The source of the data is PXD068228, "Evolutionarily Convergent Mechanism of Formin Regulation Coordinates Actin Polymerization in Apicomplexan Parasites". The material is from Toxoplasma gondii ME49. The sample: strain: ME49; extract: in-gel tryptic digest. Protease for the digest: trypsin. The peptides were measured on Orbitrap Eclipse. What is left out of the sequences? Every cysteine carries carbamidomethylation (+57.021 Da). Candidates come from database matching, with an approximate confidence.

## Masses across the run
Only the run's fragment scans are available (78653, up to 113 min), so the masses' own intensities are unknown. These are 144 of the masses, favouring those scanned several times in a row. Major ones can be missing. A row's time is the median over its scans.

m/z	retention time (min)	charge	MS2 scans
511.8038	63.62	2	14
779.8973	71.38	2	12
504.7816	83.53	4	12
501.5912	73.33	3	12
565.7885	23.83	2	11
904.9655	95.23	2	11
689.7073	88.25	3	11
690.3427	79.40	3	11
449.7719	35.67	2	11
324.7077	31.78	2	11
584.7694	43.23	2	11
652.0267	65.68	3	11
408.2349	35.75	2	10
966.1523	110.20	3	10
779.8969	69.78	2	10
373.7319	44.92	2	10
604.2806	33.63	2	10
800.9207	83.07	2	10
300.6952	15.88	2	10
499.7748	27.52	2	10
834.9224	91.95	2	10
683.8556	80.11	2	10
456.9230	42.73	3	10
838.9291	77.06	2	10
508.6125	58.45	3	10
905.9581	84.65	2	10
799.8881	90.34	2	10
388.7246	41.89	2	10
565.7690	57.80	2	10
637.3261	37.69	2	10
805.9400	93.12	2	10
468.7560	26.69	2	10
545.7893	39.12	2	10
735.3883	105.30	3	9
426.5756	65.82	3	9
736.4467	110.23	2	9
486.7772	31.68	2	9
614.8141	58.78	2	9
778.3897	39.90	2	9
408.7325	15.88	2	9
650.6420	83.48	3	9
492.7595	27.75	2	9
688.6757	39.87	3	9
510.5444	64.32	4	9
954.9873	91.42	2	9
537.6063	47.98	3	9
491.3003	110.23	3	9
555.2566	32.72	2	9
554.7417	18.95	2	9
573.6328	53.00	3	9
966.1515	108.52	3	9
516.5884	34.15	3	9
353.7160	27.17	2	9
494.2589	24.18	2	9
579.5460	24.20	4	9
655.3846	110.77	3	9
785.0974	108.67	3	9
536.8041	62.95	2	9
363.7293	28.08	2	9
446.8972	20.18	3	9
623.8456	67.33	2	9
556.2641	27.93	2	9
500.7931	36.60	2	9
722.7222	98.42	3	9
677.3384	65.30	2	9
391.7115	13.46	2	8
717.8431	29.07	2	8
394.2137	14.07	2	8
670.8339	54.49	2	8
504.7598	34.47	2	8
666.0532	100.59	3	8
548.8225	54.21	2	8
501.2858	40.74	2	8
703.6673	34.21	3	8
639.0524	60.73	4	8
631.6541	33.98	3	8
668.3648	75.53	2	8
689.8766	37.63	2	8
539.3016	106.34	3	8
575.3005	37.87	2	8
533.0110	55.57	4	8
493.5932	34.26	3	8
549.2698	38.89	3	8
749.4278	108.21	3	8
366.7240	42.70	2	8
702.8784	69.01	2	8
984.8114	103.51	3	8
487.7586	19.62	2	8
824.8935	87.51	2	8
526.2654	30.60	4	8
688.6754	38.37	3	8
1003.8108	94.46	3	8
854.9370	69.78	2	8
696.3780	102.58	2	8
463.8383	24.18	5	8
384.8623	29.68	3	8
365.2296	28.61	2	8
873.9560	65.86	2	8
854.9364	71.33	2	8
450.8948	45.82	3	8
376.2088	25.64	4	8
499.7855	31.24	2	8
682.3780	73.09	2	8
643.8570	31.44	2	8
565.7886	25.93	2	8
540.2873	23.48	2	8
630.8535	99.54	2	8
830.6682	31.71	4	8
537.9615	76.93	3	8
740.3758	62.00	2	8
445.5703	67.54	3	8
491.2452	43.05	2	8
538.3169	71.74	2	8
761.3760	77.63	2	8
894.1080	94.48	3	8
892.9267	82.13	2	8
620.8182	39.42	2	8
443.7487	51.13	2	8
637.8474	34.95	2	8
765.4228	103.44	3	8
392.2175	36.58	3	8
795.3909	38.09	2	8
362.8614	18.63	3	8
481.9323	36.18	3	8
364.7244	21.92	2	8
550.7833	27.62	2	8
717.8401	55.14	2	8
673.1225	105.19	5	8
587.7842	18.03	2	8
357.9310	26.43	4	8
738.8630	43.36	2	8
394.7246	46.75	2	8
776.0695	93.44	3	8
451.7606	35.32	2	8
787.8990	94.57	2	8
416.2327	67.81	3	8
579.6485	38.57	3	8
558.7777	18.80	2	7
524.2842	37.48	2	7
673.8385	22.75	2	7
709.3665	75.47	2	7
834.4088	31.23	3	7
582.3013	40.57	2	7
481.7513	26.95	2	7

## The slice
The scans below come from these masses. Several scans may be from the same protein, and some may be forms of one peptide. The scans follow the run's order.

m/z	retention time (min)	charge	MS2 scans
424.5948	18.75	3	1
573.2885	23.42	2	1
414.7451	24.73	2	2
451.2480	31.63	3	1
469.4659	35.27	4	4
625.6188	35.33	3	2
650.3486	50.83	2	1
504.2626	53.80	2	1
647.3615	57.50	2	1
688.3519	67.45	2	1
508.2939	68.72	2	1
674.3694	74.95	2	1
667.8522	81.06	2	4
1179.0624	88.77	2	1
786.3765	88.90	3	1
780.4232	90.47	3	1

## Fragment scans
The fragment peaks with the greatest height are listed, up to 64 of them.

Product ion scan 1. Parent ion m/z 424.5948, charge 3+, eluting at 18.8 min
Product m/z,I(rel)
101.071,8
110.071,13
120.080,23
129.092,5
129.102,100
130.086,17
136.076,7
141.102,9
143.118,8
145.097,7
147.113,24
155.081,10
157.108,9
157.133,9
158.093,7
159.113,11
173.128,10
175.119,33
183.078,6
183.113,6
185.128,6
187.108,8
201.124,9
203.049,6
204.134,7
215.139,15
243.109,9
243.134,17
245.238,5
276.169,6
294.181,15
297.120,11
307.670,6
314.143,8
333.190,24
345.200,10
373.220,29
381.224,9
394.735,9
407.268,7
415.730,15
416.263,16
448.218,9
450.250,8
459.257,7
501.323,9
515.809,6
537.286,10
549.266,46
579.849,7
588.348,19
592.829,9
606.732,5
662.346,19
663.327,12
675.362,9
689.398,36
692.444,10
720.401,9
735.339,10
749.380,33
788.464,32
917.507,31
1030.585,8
Peptide: IKIEVTSKPTR
Match probability: 0.99
From: Chaperone clpB protein, putative (TGME49_268650, S8F0V8)
Peak identities: [(175.119, "y(1)"), (276.169, "y(2)"), (373.220, "y(3)"), (501.323, "y(4)"), (588.348, "y(5)"), (689.398, "y(6)"), (345.200, "y(6)^2"), (788.464, "y(7)"), (394.735, "y(7)^2"), (917.507, "y(8)"), (459.257, "y(8)^2"), (1030.585, "y(9)"), (579.849, "y(10)^2"), (157.108, "y(1)-18"), (158.093, "y(1)-17"), (450.250, "y(8)-18^2")]

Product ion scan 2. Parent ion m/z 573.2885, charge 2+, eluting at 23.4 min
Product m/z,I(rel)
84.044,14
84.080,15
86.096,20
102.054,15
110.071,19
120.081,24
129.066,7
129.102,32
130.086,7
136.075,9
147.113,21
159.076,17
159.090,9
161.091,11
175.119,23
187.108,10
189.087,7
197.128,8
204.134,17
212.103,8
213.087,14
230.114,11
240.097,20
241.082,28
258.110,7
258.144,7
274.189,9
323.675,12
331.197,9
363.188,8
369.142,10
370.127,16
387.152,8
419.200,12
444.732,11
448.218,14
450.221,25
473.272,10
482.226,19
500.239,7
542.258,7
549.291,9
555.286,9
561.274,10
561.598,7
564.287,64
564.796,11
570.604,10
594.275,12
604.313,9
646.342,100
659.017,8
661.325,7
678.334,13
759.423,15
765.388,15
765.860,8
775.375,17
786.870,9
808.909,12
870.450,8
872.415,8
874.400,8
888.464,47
Peptide: QEELPVSSEK
Match probability: 0.99
From: Chaperone clpB protein, putative (TGME49_268650, S8F0V8)
Peak identities: [(147.113, "y(1)"), (363.188, "y(3)"), (450.221, "y(4)"), (549.291, "y(5)"), (646.342, "y(6)"), (323.675, "y(6)^2"), (759.423, "y(7)"), (888.464, "y(8)"), (444.732, "y(8)^2"), (258.110, "b(2)"), (387.152, "b(3)"), (500.239, "b(4)"), (129.102, "y(1)-18"), (130.086, "y(1)-17"), (258.144, "y(2)-18"), (870.450, "y(8)-18"), (240.097, "b(2)-18"), (241.082, "b(2)-17"), (369.142, "b(3)-18"), (370.127, "b(3)-17"), (482.226, "b(4)-18"), (678.334, "b(6)-18"), (765.388, "b(7)-18"), (230.114, "a(2)"), (564.287, "parent-18^2"), (187.108, "int VS"), (197.128, "int PV"), (84.044, "immonium E-18"), (84.080, "immonium K-17"), (86.096, "immonium L/I"), (102.054, "immonium E")]

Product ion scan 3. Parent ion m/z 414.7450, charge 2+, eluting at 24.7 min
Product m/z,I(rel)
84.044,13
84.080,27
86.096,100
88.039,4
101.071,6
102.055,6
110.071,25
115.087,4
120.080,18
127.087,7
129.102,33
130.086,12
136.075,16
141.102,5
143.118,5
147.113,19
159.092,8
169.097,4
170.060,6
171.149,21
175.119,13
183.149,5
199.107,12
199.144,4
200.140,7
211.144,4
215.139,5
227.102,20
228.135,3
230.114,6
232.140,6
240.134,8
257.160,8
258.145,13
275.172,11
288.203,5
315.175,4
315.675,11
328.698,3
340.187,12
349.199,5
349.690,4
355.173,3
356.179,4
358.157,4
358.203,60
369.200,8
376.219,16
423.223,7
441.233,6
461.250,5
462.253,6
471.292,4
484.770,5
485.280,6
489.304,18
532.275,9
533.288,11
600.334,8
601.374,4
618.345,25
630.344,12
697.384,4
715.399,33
Peptide: IPELTQK
Match probability: 0.99
From: Chaperone clpB protein, putative (TGME49_268650, S8F0V8)
Peak identities: [(147.113, "y(1)"), (275.172, "y(2)"), (376.219, "y(3)"), (489.304, "y(4)"), (618.345, "y(5)"), (715.399, "y(6)"), (358.203, "y(6)^2"), (211.144, "b(2)"), (340.187, "b(3)"), (129.102, "y(1)-18"), (130.086, "y(1)-17"), (257.160, "y(2)-18"), (258.145, "y(2)-17"), (471.292, "y(4)-18"), (600.334, "y(5)-18"), (697.384, "y(6)-18"), (349.199, "y(6)-18^2"), (349.690, "y(6)-17^2"), (183.149, "a(2)"), (199.107, "int PE-28"), (215.139, "int LT"), (227.102, "int PE"), (230.114, "int TQ"), (441.233, "int PELT"), (84.044, "immonium E-18"), (84.080, "immonium K-17"), (86.096, "immonium L/I"), (101.071, "immonium Q"), (102.055, "immonium E")]

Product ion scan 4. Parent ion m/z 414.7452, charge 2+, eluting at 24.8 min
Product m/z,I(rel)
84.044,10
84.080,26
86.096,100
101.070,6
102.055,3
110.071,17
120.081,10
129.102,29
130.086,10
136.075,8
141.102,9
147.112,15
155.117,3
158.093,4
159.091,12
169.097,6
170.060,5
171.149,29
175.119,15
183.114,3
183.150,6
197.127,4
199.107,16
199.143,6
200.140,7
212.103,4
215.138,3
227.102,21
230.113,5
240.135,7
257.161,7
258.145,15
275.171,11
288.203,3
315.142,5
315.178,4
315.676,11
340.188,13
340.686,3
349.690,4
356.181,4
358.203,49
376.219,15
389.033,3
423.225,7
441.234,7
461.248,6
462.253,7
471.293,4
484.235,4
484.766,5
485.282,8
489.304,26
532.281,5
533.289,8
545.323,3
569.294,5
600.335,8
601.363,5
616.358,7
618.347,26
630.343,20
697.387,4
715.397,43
Same precursor as scan 3 and at about the same time. Recurring here: that scan's b(3), y(1), y(2), y(3), y(4), y(5), y(6) and y(6)^2.
Peptide: IPELTQK
Match probability: 0.99
From: Chaperone clpB protein, putative (TGME49_268650, S8F0V8)
Peak identities: [(147.112, "y(1)"), (275.171, "y(2)"), (376.219, "y(3)"), (489.304, "y(4)"), (618.347, "y(5)"), (715.397, "y(6)"), (358.203, "y(6)^2"), (340.188, "b(3)"), (129.102, "y(1)-18"), (130.086, "y(1)-17"), (257.161, "y(2)-18"), (258.145, "y(2)-17"), (471.293, "y(4)-18"), (600.335, "y(5)-18"), (697.387, "y(6)-18"), (349.690, "y(6)-17^2"), (183.150, "a(2)"), (197.127, "int LT-18"), (199.107, "int PE-28"), (212.103, "int TQ-18"), (215.138, "int LT"), (227.102, "int PE"), (230.113, "int TQ"), (441.234, "int PELT"), (569.294, "int PELTQ"), (84.044, "immonium E-18"), (84.080, "immonium K-17"), (86.096, "immonium L/I"), (101.070, "immonium Q"), (102.055, "immonium E")]

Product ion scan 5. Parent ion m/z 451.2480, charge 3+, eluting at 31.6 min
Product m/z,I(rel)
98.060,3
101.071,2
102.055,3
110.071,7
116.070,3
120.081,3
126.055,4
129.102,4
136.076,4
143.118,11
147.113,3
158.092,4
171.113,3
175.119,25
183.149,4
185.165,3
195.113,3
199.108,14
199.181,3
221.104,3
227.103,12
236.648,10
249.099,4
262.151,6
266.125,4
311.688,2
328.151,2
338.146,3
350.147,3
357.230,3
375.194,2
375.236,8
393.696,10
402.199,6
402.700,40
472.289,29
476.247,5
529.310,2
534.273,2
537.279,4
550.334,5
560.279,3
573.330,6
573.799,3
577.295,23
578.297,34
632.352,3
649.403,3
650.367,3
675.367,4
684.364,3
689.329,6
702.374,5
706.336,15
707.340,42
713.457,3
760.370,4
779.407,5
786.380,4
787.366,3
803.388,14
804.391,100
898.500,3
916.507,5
Peptide: AVQHTLETPLSR
Match probability: 0.99
From: Chaperone clpB protein, putative (TGME49_268650, S8F0V8)
Peak identities: [(175.119, "y(1)"), (262.151, "y(2)"), (375.236, "y(3)"), (472.289, "y(4)"), (236.648, "y(4)^2"), (573.330, "y(5)"), (702.374, "y(6)"), (916.507, "y(8)"), (171.113, "b(2)"), (537.279, "b(5)"), (650.367, "b(6)"), (779.407, "b(7)"), (158.092, "y(1)-17"), (684.364, "y(6)-18"), (898.500, "y(8)-18"), (632.352, "b(6)-18"), (143.118, "a(2)"), (328.151, "int ETP"), (101.071, "immonium Q"), (102.055, "immonium E"), (110.071, "immonium H")]

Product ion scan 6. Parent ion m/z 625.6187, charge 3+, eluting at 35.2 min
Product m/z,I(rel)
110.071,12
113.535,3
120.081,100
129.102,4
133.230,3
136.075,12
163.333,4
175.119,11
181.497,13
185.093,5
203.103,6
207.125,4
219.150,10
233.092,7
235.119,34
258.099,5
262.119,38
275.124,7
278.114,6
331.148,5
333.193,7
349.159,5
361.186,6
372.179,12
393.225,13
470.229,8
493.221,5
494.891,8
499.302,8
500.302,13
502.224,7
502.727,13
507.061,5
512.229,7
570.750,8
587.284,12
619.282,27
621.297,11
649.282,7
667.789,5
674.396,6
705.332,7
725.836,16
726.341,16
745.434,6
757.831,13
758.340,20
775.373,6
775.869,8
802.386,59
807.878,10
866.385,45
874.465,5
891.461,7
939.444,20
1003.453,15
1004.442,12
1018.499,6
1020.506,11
Peptide: GGFVYNPHHPNM[+15.9949]DFAR
Match probability: 0.99
From: Inner membrane complex protein 24 (TGME49_258470, A0A125YLP9)
Peak identities: [(175.119, "y(1)"), (393.225, "y(3)"), (866.385, "y(7)"), (1003.453, "y(8)"), (502.224, "y(8)^2"), (570.750, "y(9)^2"), (619.282, "y(10)^2"), (757.831, "y(12)^2"), (262.119, "b(3)"), (361.186, "b(4)"), (705.332, "y(6)-64"), (802.386, "y(7)-64"), (939.444, "y(8)-64"), (493.221, "y(8)-18^2"), (587.284, "y(10)-64^2"), (667.789, "y(11)-17^2"), (725.836, "y(12)-64^2"), (333.193, "a(4)"), (207.125, "int PH-28"), (235.119, "int PH"), (275.124, "int HH"), (278.114, "int YN"), (349.159, "int NPH"), (372.179, "int PHH"), (512.229, "int YNPH"), (110.071, "immonium H"), (120.081, "immonium F"), (136.075, "immonium Y"), (726.341, "y(12)-64^2 M+1"), (758.340, "y(12)^2 M+1")]

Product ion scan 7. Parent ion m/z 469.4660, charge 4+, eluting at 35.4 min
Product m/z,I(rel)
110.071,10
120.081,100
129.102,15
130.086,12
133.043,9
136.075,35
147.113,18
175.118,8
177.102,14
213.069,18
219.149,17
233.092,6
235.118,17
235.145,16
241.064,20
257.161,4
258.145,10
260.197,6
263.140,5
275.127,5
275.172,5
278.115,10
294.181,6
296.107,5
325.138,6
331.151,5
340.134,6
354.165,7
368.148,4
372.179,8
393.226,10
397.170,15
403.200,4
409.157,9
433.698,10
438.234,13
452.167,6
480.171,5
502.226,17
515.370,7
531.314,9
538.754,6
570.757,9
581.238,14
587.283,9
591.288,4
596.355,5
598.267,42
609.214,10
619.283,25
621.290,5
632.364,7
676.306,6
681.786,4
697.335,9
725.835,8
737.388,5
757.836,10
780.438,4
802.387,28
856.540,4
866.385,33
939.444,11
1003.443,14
Same neutral mass as scan 6, at another charge and at about the same time. Shared peaks include scan 6's y(1), y(3), y(7), y(8), y(8)^2, y(9)^2, y(10)^2 and y(12)^2.
Peptide: GGFVYNPHHPNM[+15.9949]DFAR
Match probability: 0.99
From: Inner membrane complex protein 24 (TGME49_258470, A0A125YLP9)
Peak identities: [(175.118, "y(1)"), (393.226, "y(3)"), (866.385, "y(7)"), (433.698, "y(7)^2"), (1003.443, "y(8)"), (502.226, "y(8)^2"), (570.757, "y(9)^2"), (619.283, "y(10)^2"), (676.306, "y(11)^2"), (757.836, "y(12)^2"), (591.288, "y(5)-64"), (802.387, "y(7)-64"), (939.444, "y(8)-64"), (538.754, "y(9)-64^2"), (587.283, "y(10)-64^2"), (725.835, "y(12)-64^2"), (372.179, "int PHH"), (110.071, "immonium H"), (120.081, "immonium F"), (136.075, "immonium Y")]

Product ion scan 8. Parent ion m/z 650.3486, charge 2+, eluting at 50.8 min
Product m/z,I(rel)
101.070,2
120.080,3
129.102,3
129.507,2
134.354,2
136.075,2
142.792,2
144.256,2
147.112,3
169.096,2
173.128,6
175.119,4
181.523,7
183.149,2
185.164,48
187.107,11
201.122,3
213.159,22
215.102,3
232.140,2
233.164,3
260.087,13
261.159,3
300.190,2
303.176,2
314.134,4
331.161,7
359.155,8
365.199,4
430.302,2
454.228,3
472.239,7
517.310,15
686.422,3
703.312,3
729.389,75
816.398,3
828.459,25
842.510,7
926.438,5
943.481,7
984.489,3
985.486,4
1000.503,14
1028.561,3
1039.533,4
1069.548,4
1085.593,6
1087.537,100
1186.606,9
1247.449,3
Peptide: IVSGDVPDTLAGR
Match probability: 0.99
From: Chaperone clpB protein, putative (TGME49_268650, S8F0V8)
Peak identities: [(175.119, "y(1)"), (232.140, "y(2)"), (303.176, "y(3)"), (517.310, "y(5)"), (729.389, "y(7)"), (365.199, "y(7)^2"), (828.459, "y(8)"), (943.481, "y(9)"), (1000.503, "y(10)"), (1087.537, "y(11)"), (1186.606, "y(12)"), (213.159, "b(2)"), (300.190, "b(3)"), (472.239, "b(5)"), (454.228, "b(5)-18"), (185.164, "a(2)"), (169.096, "int VS-18"), (187.107, "int VS"), (215.102, "int DV"), (260.087, "int SGD"), (314.134, "int PDT"), (359.155, "int VSGD")]

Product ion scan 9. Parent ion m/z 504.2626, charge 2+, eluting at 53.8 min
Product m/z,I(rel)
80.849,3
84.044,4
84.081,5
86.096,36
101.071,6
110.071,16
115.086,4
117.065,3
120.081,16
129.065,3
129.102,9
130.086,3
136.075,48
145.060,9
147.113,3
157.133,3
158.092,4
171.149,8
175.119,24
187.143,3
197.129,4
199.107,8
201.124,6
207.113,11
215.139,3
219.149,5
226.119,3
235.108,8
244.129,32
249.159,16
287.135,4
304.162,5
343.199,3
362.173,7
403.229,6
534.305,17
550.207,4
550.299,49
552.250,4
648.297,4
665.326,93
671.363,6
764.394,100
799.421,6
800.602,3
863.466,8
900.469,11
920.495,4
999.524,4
Peptide: SGVVDFVER
Match probability: 0.99
From: Chaperone clpB protein, putative (TGME49_268650, S8F0V8)
Peak identities: [(175.119, "y(1)"), (304.162, "y(2)"), (403.229, "y(3)"), (550.299, "y(4)"), (665.326, "y(5)"), (764.394, "y(6)"), (863.466, "y(7)"), (145.060, "b(2)"), (244.129, "b(3)"), (343.199, "b(4)"), (158.092, "y(1)-17"), (287.135, "y(2)-17"), (648.297, "y(5)-17"), (226.119, "b(3)-18"), (117.065, "a(2)"), (362.173, "int VDF"), (84.044, "immonium E-18"), (120.081, "immonium F")]
Looks chimeric with: YISFVTQHPVYR, charge 3, m/z 503.93; its peaks: y(4) 534.305, y(5) 671.363, y(6) 799.421, y(7) 900.469

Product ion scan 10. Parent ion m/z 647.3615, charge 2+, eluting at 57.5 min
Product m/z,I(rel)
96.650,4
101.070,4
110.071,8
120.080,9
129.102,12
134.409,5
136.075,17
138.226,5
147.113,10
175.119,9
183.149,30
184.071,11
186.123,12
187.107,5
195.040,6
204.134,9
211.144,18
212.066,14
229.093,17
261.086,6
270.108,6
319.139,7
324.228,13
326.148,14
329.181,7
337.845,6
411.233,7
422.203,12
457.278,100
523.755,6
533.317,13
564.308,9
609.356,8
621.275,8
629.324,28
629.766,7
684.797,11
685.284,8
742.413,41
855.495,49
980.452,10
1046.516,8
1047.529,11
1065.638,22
Peptide: NNPIILGDPGVGK
Match probability: 0.99
From: Chaperone clpB protein, putative (TGME49_268650, S8F0V8)
Peak identities: [(147.113, "y(1)"), (204.134, "y(2)"), (457.278, "y(5)"), (629.324, "y(7)"), (742.413, "y(8)"), (855.495, "y(9)"), (1065.638, "y(11)"), (533.317, "y(11)^2"), (229.093, "b(2)"), (326.148, "b(3)"), (129.102, "y(1)-18"), (186.123, "y(2)-18"), (187.107, "y(2)-17"), (212.066, "b(2)-17"), (422.203, "b(4)-17"), (183.149, "int PI-28"), (211.144, "int PI"), (270.108, "int GDP"), (324.228, "int PII")]

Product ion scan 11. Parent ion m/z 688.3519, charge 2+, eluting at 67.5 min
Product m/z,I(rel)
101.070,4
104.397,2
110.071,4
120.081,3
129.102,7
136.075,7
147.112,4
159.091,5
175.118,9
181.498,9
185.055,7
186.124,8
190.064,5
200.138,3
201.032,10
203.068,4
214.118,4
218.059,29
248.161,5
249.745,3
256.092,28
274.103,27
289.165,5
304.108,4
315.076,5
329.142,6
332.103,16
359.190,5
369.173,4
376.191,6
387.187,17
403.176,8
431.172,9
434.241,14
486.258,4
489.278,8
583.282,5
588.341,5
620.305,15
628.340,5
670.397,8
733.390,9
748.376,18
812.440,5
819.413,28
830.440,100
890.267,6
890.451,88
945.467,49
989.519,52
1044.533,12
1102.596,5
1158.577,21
Peptide: DSALVAACVLSNR
Match probability: 0.99
From: Chaperone clpB protein, putative (TGME49_268650, S8F0V8)
Peak identities: [(175.118, "y(1)"), (289.165, "y(2)"), (376.191, "y(3)"), (489.278, "y(4)"), (588.341, "y(5)"), (748.376, "y(6)"), (819.413, "y(7)"), (890.451, "y(8)"), (989.519, "y(9)"), (1102.596, "y(10)"), (203.068, "b(2)"), (274.103, "b(3)"), (387.187, "b(4)"), (486.258, "b(5)"), (628.340, "b(7)"), (185.055, "b(2)-18"), (256.092, "b(3)-18"), (369.173, "b(4)-18"), (359.190, "a(4)")]
Looks chimeric with: GCNVDPLGEWTK, charge 2, m/z 688.32; its peaks: y(1) 147.112, b(2) 218.059, y(2) 248.161, b(3) 332.103, b(4) 431.172, y(3) 434.241, y(5) 620.305, y(6) 733.390, y(7) 830.440, y(8) 945.467, y(9) 1044.533, y(10) 1158.577

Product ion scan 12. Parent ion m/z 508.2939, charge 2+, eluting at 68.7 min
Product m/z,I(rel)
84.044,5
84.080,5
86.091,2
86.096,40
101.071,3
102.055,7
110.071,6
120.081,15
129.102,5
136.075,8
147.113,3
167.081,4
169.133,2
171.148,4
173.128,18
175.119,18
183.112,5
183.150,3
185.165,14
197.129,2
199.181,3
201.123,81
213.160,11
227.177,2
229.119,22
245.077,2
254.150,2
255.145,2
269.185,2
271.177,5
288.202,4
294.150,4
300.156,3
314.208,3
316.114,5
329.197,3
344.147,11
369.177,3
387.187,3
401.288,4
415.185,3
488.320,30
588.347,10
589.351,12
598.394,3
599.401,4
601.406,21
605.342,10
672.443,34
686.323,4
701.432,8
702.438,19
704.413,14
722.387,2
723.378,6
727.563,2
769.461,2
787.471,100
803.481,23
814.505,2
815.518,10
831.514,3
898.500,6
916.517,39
Peptide: VEDALSILR
Match probability: 0.99
From: Chaperone clpB protein, putative (TGME49_268650, S8F0V8)
Peak identities: [(175.119, "y(1)"), (288.202, "y(2)"), (401.288, "y(3)"), (488.320, "y(4)"), (601.406, "y(5)"), (672.443, "y(6)"), (787.471, "y(7)"), (916.517, "y(8)"), (229.119, "b(2)"), (344.147, "b(3)"), (415.185, "b(4)"), (271.177, "y(2)-17"), (769.461, "y(7)-18"), (898.500, "y(8)-18"), (201.123, "a(2)"), (387.187, "a(4)"), (199.181, "int IL-28"), (227.177, "int IL"), (245.077, "int ED"), (300.156, "int DAL"), (314.208, "int LSI"), (316.114, "int EDA"), (84.044, "immonium E-18"), (86.096, "immonium L/I"), (102.055, "immonium E")]
Looks chimeric with: VLVVYLGPR, charge 2, m/z 508.32; its peaks: b(2) 213.160, y(3) 329.197, y(5) 605.342, y(6) 704.413, y(7) 803.481

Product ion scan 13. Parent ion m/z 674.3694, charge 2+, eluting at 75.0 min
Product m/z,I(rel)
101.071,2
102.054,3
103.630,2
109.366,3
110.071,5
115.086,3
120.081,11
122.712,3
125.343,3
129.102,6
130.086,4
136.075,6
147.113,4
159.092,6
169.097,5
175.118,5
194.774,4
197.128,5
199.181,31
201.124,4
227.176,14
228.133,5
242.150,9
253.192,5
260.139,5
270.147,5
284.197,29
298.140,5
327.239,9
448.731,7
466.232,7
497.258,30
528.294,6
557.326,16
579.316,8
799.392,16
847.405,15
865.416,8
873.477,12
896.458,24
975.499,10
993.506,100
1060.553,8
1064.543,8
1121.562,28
Peptide: LIGAPPGYIGFDK
Match probability: 0.99
From: Chaperone clpB protein, putative (TGME49_268650, S8F0V8)
Peak identities: [(147.113, "y(1)"), (466.232, "y(4)"), (579.316, "y(5)"), (896.458, "y(8)"), (448.731, "y(8)^2"), (993.506, "y(9)"), (497.258, "y(9)^2"), (1064.543, "y(10)"), (1121.562, "y(11)"), (227.176, "b(2)"), (284.197, "b(3)"), (129.102, "y(1)-18"), (130.086, "y(1)-17"), (975.499, "y(9)-18"), (199.181, "a(2)"), (169.097, "int AP"), (242.150, "int IGA"), (120.081, "immonium F"), (136.075, "immonium Y")]

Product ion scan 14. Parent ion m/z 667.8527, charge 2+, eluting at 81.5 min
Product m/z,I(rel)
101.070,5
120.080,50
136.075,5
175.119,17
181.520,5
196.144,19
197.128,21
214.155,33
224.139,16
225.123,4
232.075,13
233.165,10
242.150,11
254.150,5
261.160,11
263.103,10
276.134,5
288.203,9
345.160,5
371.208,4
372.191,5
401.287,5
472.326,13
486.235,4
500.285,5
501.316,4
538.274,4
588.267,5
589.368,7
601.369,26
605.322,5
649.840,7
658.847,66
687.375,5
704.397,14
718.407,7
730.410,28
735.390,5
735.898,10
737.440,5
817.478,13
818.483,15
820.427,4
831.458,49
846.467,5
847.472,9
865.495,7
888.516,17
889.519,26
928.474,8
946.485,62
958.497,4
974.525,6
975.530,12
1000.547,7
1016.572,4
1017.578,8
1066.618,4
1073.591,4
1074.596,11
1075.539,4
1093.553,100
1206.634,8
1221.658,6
Peptide: QLFDTEEALLR
Match probability: 0.99
From: Chaperone clpB protein, putative (TGME49_268650, S8F0V8)
Peak identities: [(175.119, "y(1)"), (288.203, "y(2)"), (401.287, "y(3)"), (472.326, "y(4)"), (601.369, "y(5)"), (730.410, "y(6)"), (831.458, "y(7)"), (946.485, "y(8)"), (1093.553, "y(9)"), (1206.634, "y(10)"), (242.150, "b(2)"), (928.474, "y(8)-18"), (1075.539, "y(9)-18"), (538.274, "y(9)-18^2"), (224.139, "b(2)-18"), (225.123, "b(2)-17"), (371.208, "b(3)-18"), (372.191, "b(3)-17"), (486.235, "b(4)-18"), (588.267, "b(5)-17"), (101.070, "a(1)"), (214.155, "a(2)"), (658.847, "parent-18^2"), (233.165, "int LF-28"), (261.160, "int LF"), (263.103, "int FD"), (120.080, "immonium F")]

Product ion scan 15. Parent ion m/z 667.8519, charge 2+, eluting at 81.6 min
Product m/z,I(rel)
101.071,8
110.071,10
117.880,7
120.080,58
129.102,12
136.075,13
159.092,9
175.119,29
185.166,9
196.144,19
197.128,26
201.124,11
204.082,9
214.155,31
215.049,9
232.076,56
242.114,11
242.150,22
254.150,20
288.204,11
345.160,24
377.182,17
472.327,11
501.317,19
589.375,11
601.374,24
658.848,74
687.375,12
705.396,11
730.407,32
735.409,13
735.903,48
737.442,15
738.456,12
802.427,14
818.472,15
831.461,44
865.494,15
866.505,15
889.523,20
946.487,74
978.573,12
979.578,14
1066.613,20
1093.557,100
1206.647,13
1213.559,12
Same precursor as scan 14 and at about the same time. The peaks in common include that scan's y(2), y(4), y(5), y(6), y(7), y(8), y(9) and y(10).
Peptide: QLFDTEEALLR
Match probability: 0.99
From: Chaperone clpB protein, putative (TGME49_268650, S8F0V8)
Peak identities: [(175.119, "y(1)"), (288.204, "y(2)"), (472.327, "y(4)"), (601.374, "y(5)"), (730.407, "y(6)"), (831.461, "y(7)"), (946.487, "y(8)"), (1093.557, "y(9)"), (1206.647, "y(10)"), (242.150, "b(2)"), (101.071, "a(1)"), (214.155, "a(2)"), (658.848, "parent-18^2"), (120.080, "immonium F")]

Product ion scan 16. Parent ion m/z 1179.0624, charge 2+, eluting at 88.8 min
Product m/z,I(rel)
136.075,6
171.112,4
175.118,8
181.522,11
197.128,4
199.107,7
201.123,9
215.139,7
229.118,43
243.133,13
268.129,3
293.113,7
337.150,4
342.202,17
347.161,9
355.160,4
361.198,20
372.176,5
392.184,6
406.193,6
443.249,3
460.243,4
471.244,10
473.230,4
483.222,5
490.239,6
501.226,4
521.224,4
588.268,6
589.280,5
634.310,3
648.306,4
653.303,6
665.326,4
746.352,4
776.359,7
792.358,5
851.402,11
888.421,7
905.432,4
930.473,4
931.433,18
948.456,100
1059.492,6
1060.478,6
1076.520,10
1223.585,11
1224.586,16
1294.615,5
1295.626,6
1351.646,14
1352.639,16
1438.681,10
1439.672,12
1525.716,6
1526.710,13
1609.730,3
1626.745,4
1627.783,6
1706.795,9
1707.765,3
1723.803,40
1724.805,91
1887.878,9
Peptide: VEIEYPTSSGAFQPPTYEWR
Match probability: 0.99
From: Inner membrane complex protein 24 (TGME49_258470, A0A125YLP9)
Peak identities: [(175.118, "y(1)"), (361.198, "y(2)"), (490.239, "y(3)"), (653.303, "y(4)"), (851.402, "y(6)"), (948.456, "y(7)"), (1076.520, "y(8)"), (1223.585, "y(9)"), (1294.615, "y(10)"), (1351.646, "y(11)"), (1438.681, "y(12)"), (1525.716, "y(13)"), (1626.745, "y(14)"), (1723.803, "y(15)"), (229.118, "b(2)"), (342.202, "b(3)"), (471.244, "b(4)"), (634.310, "b(5)"), (931.433, "y(7)-17"), (1059.492, "y(8)-17"), (1609.730, "y(14)-17"), (1706.795, "y(15)-17"), (201.123, "a(2)"), (443.249, "a(4)"), (171.112, "int PT-28"), (199.107, "int PT"), (215.139, "int EI-28"), (243.133, "int EI"), (293.113, "int EY"), (372.176, "int EIE"), (406.193, "int IEY"), (501.226, "int PTSSGA"), (588.268, "int PPTYE"), (136.075, "immonium Y"), (1224.586, "y(9) M+1"), (1295.626, "y(10) M+1"), (1352.639, "y(11) M+1")]

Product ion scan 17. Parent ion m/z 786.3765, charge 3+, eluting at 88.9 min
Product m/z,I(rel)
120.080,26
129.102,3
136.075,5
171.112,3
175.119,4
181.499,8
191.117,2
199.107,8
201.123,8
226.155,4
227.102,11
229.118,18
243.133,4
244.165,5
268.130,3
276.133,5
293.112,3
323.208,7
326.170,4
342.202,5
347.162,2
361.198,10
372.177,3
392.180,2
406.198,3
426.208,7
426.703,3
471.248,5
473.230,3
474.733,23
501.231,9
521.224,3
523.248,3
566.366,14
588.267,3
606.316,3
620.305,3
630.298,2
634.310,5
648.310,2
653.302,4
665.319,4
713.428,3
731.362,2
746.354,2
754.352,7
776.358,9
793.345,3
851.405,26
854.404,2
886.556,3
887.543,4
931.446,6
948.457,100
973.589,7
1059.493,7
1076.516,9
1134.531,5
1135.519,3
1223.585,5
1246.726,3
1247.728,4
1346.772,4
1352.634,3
The same neutral mass as scan 16, at another charge and at about the same time. Shared peaks include that scan's b(5), y(1), y(2), y(4), y(6), y(7), y(8) and y(9).
Peptide: VEIEYPTSSGAFQPPTYEWR
Match probability: 0.99
From: Inner membrane complex protein 24 (TGME49_258470, A0A125YLP9)
Peak identities: [(175.119, "y(1)"), (361.198, "y(2)"), (653.302, "y(4)"), (754.352, "y(5)"), (851.405, "y(6)"), (426.208, "y(6)^2"), (948.457, "y(7)"), (474.733, "y(7)^2"), (1076.516, "y(8)"), (1223.585, "y(9)"), (229.118, "b(2)"), (342.202, "b(3)"), (471.248, "b(4)"), (634.310, "b(5)"), (731.362, "b(6)"), (1134.531, "b(11)"), (1059.493, "y(8)-17"), (201.123, "a(2)"), (606.316, "a(5)"), (171.112, "int PT-28"), (199.107, "int PT"), (243.133, "int EI"), (276.133, "int FQ"), (293.112, "int EY"), (372.177, "int EIE"), (406.198, "int IEY"), (501.231, "int PTSSGA"), (588.267, "int PPTYE"), (120.080, "immonium F"), (136.075, "immonium Y")]

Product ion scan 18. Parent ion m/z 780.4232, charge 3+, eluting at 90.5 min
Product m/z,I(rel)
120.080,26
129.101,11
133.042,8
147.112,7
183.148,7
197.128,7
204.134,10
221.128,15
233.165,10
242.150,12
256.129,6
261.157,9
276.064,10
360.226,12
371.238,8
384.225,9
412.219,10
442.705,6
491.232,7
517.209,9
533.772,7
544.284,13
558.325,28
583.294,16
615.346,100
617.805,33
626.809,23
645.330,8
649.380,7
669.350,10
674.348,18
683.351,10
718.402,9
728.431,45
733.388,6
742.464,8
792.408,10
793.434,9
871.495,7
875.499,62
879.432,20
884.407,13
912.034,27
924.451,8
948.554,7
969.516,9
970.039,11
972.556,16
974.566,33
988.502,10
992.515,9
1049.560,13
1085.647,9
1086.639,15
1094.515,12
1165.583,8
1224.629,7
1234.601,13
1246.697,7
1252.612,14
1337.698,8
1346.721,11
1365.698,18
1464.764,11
Peptide: AGLCDPNRPIASLVFLGPTGVGK
Match probability: 0.99
From: Chaperone clpB protein, putative (TGME49_268650, S8F0V8)
Peak identities: [(147.112, "y(1)"), (204.134, "y(2)"), (360.226, "y(4)"), (558.325, "y(6)"), (615.346, "y(7)"), (728.431, "y(8)"), (875.499, "y(9)"), (974.566, "y(10)"), (912.034, "y(18)^2"), (1049.560, "y(20)^2"), (242.150, "b(3)"), (517.209, "b(5)"), (884.407, "b(8)"), (442.705, "b(8)^2"), (491.232, "b(9)^2"), (1165.583, "b(11)"), (583.294, "b(11)^2"), (1252.612, "b(12)"), (626.809, "b(12)^2"), (1365.698, "b(13)"), (683.351, "b(13)^2"), (1464.764, "b(14)"), (129.101, "y(1)-18"), (1234.601, "b(12)-18"), (617.805, "b(12)-18^2"), (674.348, "b(13)-18^2"), (1337.698, "a(13)"), (256.129, "int GPT"), (276.064, "int CD"), (412.219, "int PTGVG"), (649.380, "int PNRPIA"), (120.080, "immonium F"), (133.042, "immonium C(cam)")]
Looks chimeric with: AESLVCDGPGDFTISFTPAGGSR, charge 3, m/z 781.03; its peaks: y(6) 544.284, y(7) 645.330, y(9) 879.432, y(10) 992.515

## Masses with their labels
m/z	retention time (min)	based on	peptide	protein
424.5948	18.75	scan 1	IKIEVTSKPTR	Chaperone clpB protein, putative (S8F0V8)
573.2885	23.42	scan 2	QEELPVSSEK	Chaperone clpB protein, putative (S8F0V8)
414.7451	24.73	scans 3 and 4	IPELTQK	Chaperone clpB protein, putative (S8F0V8)
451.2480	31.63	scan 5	AVQHTLETPLSR	Chaperone clpB protein, putative (S8F0V8)
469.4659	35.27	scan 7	GGFVYNPHHPNM[+15.9949]DFAR	Inner membrane complex protein 24 (A0A125YLP9)
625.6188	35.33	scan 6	GGFVYNPHHPNM[+15.9949]DFAR	Inner membrane complex protein 24 (A0A125YLP9)
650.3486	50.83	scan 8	IVSGDVPDTLAGR	Chaperone clpB protein, putative (S8F0V8)
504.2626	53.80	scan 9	SGVVDFVER	Chaperone clpB protein, putative (S8F0V8)
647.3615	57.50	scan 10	NNPIILGDPGVGK	Chaperone clpB protein, putative (S8F0V8)
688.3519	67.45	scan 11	DSALVAACVLSNR	Chaperone clpB protein, putative (S8F0V8)
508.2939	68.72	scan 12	VEDALSILR	Chaperone clpB protein, putative (S8F0V8)
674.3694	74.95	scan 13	LIGAPPGYIGFDK	Chaperone clpB protein, putative (S8F0V8)
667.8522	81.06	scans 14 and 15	QLFDTEEALLR	Chaperone clpB protein, putative (S8F0V8)
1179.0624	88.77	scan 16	VEIEYPTSSGAFQPPTYEWR	Inner membrane complex protein 24 (A0A125YLP9)
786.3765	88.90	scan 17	VEIEYPTSSGAFQPPTYEWR	Inner membrane complex protein 24 (A0A125YLP9)
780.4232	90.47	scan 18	AGLCDPNRPIASLVFLGPTGVGK	Chaperone clpB protein, putative (S8F0V8)

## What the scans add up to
- Scans 1, 2, 3, 4, 5, 8, 9, 10, 11, 12, 13, 14, 15 and 18: 12 peptides of Chaperone clpB protein, putative (TGME49_268650, S8F0V8). These scans cover residues 170-178, 308-320, 331-343, 452-460, 476-488, 510-520, 619-625, 706-728, 738-748, 763-775, 937-948 and 967-976 of its 1020 residues.
- Scans 6, 7, 16 and 17: 2 peptides of Inner membrane complex protein 24 (TGME49_258470, A0A125YLP9). These scans cover residues 187-222 of its 284 residues.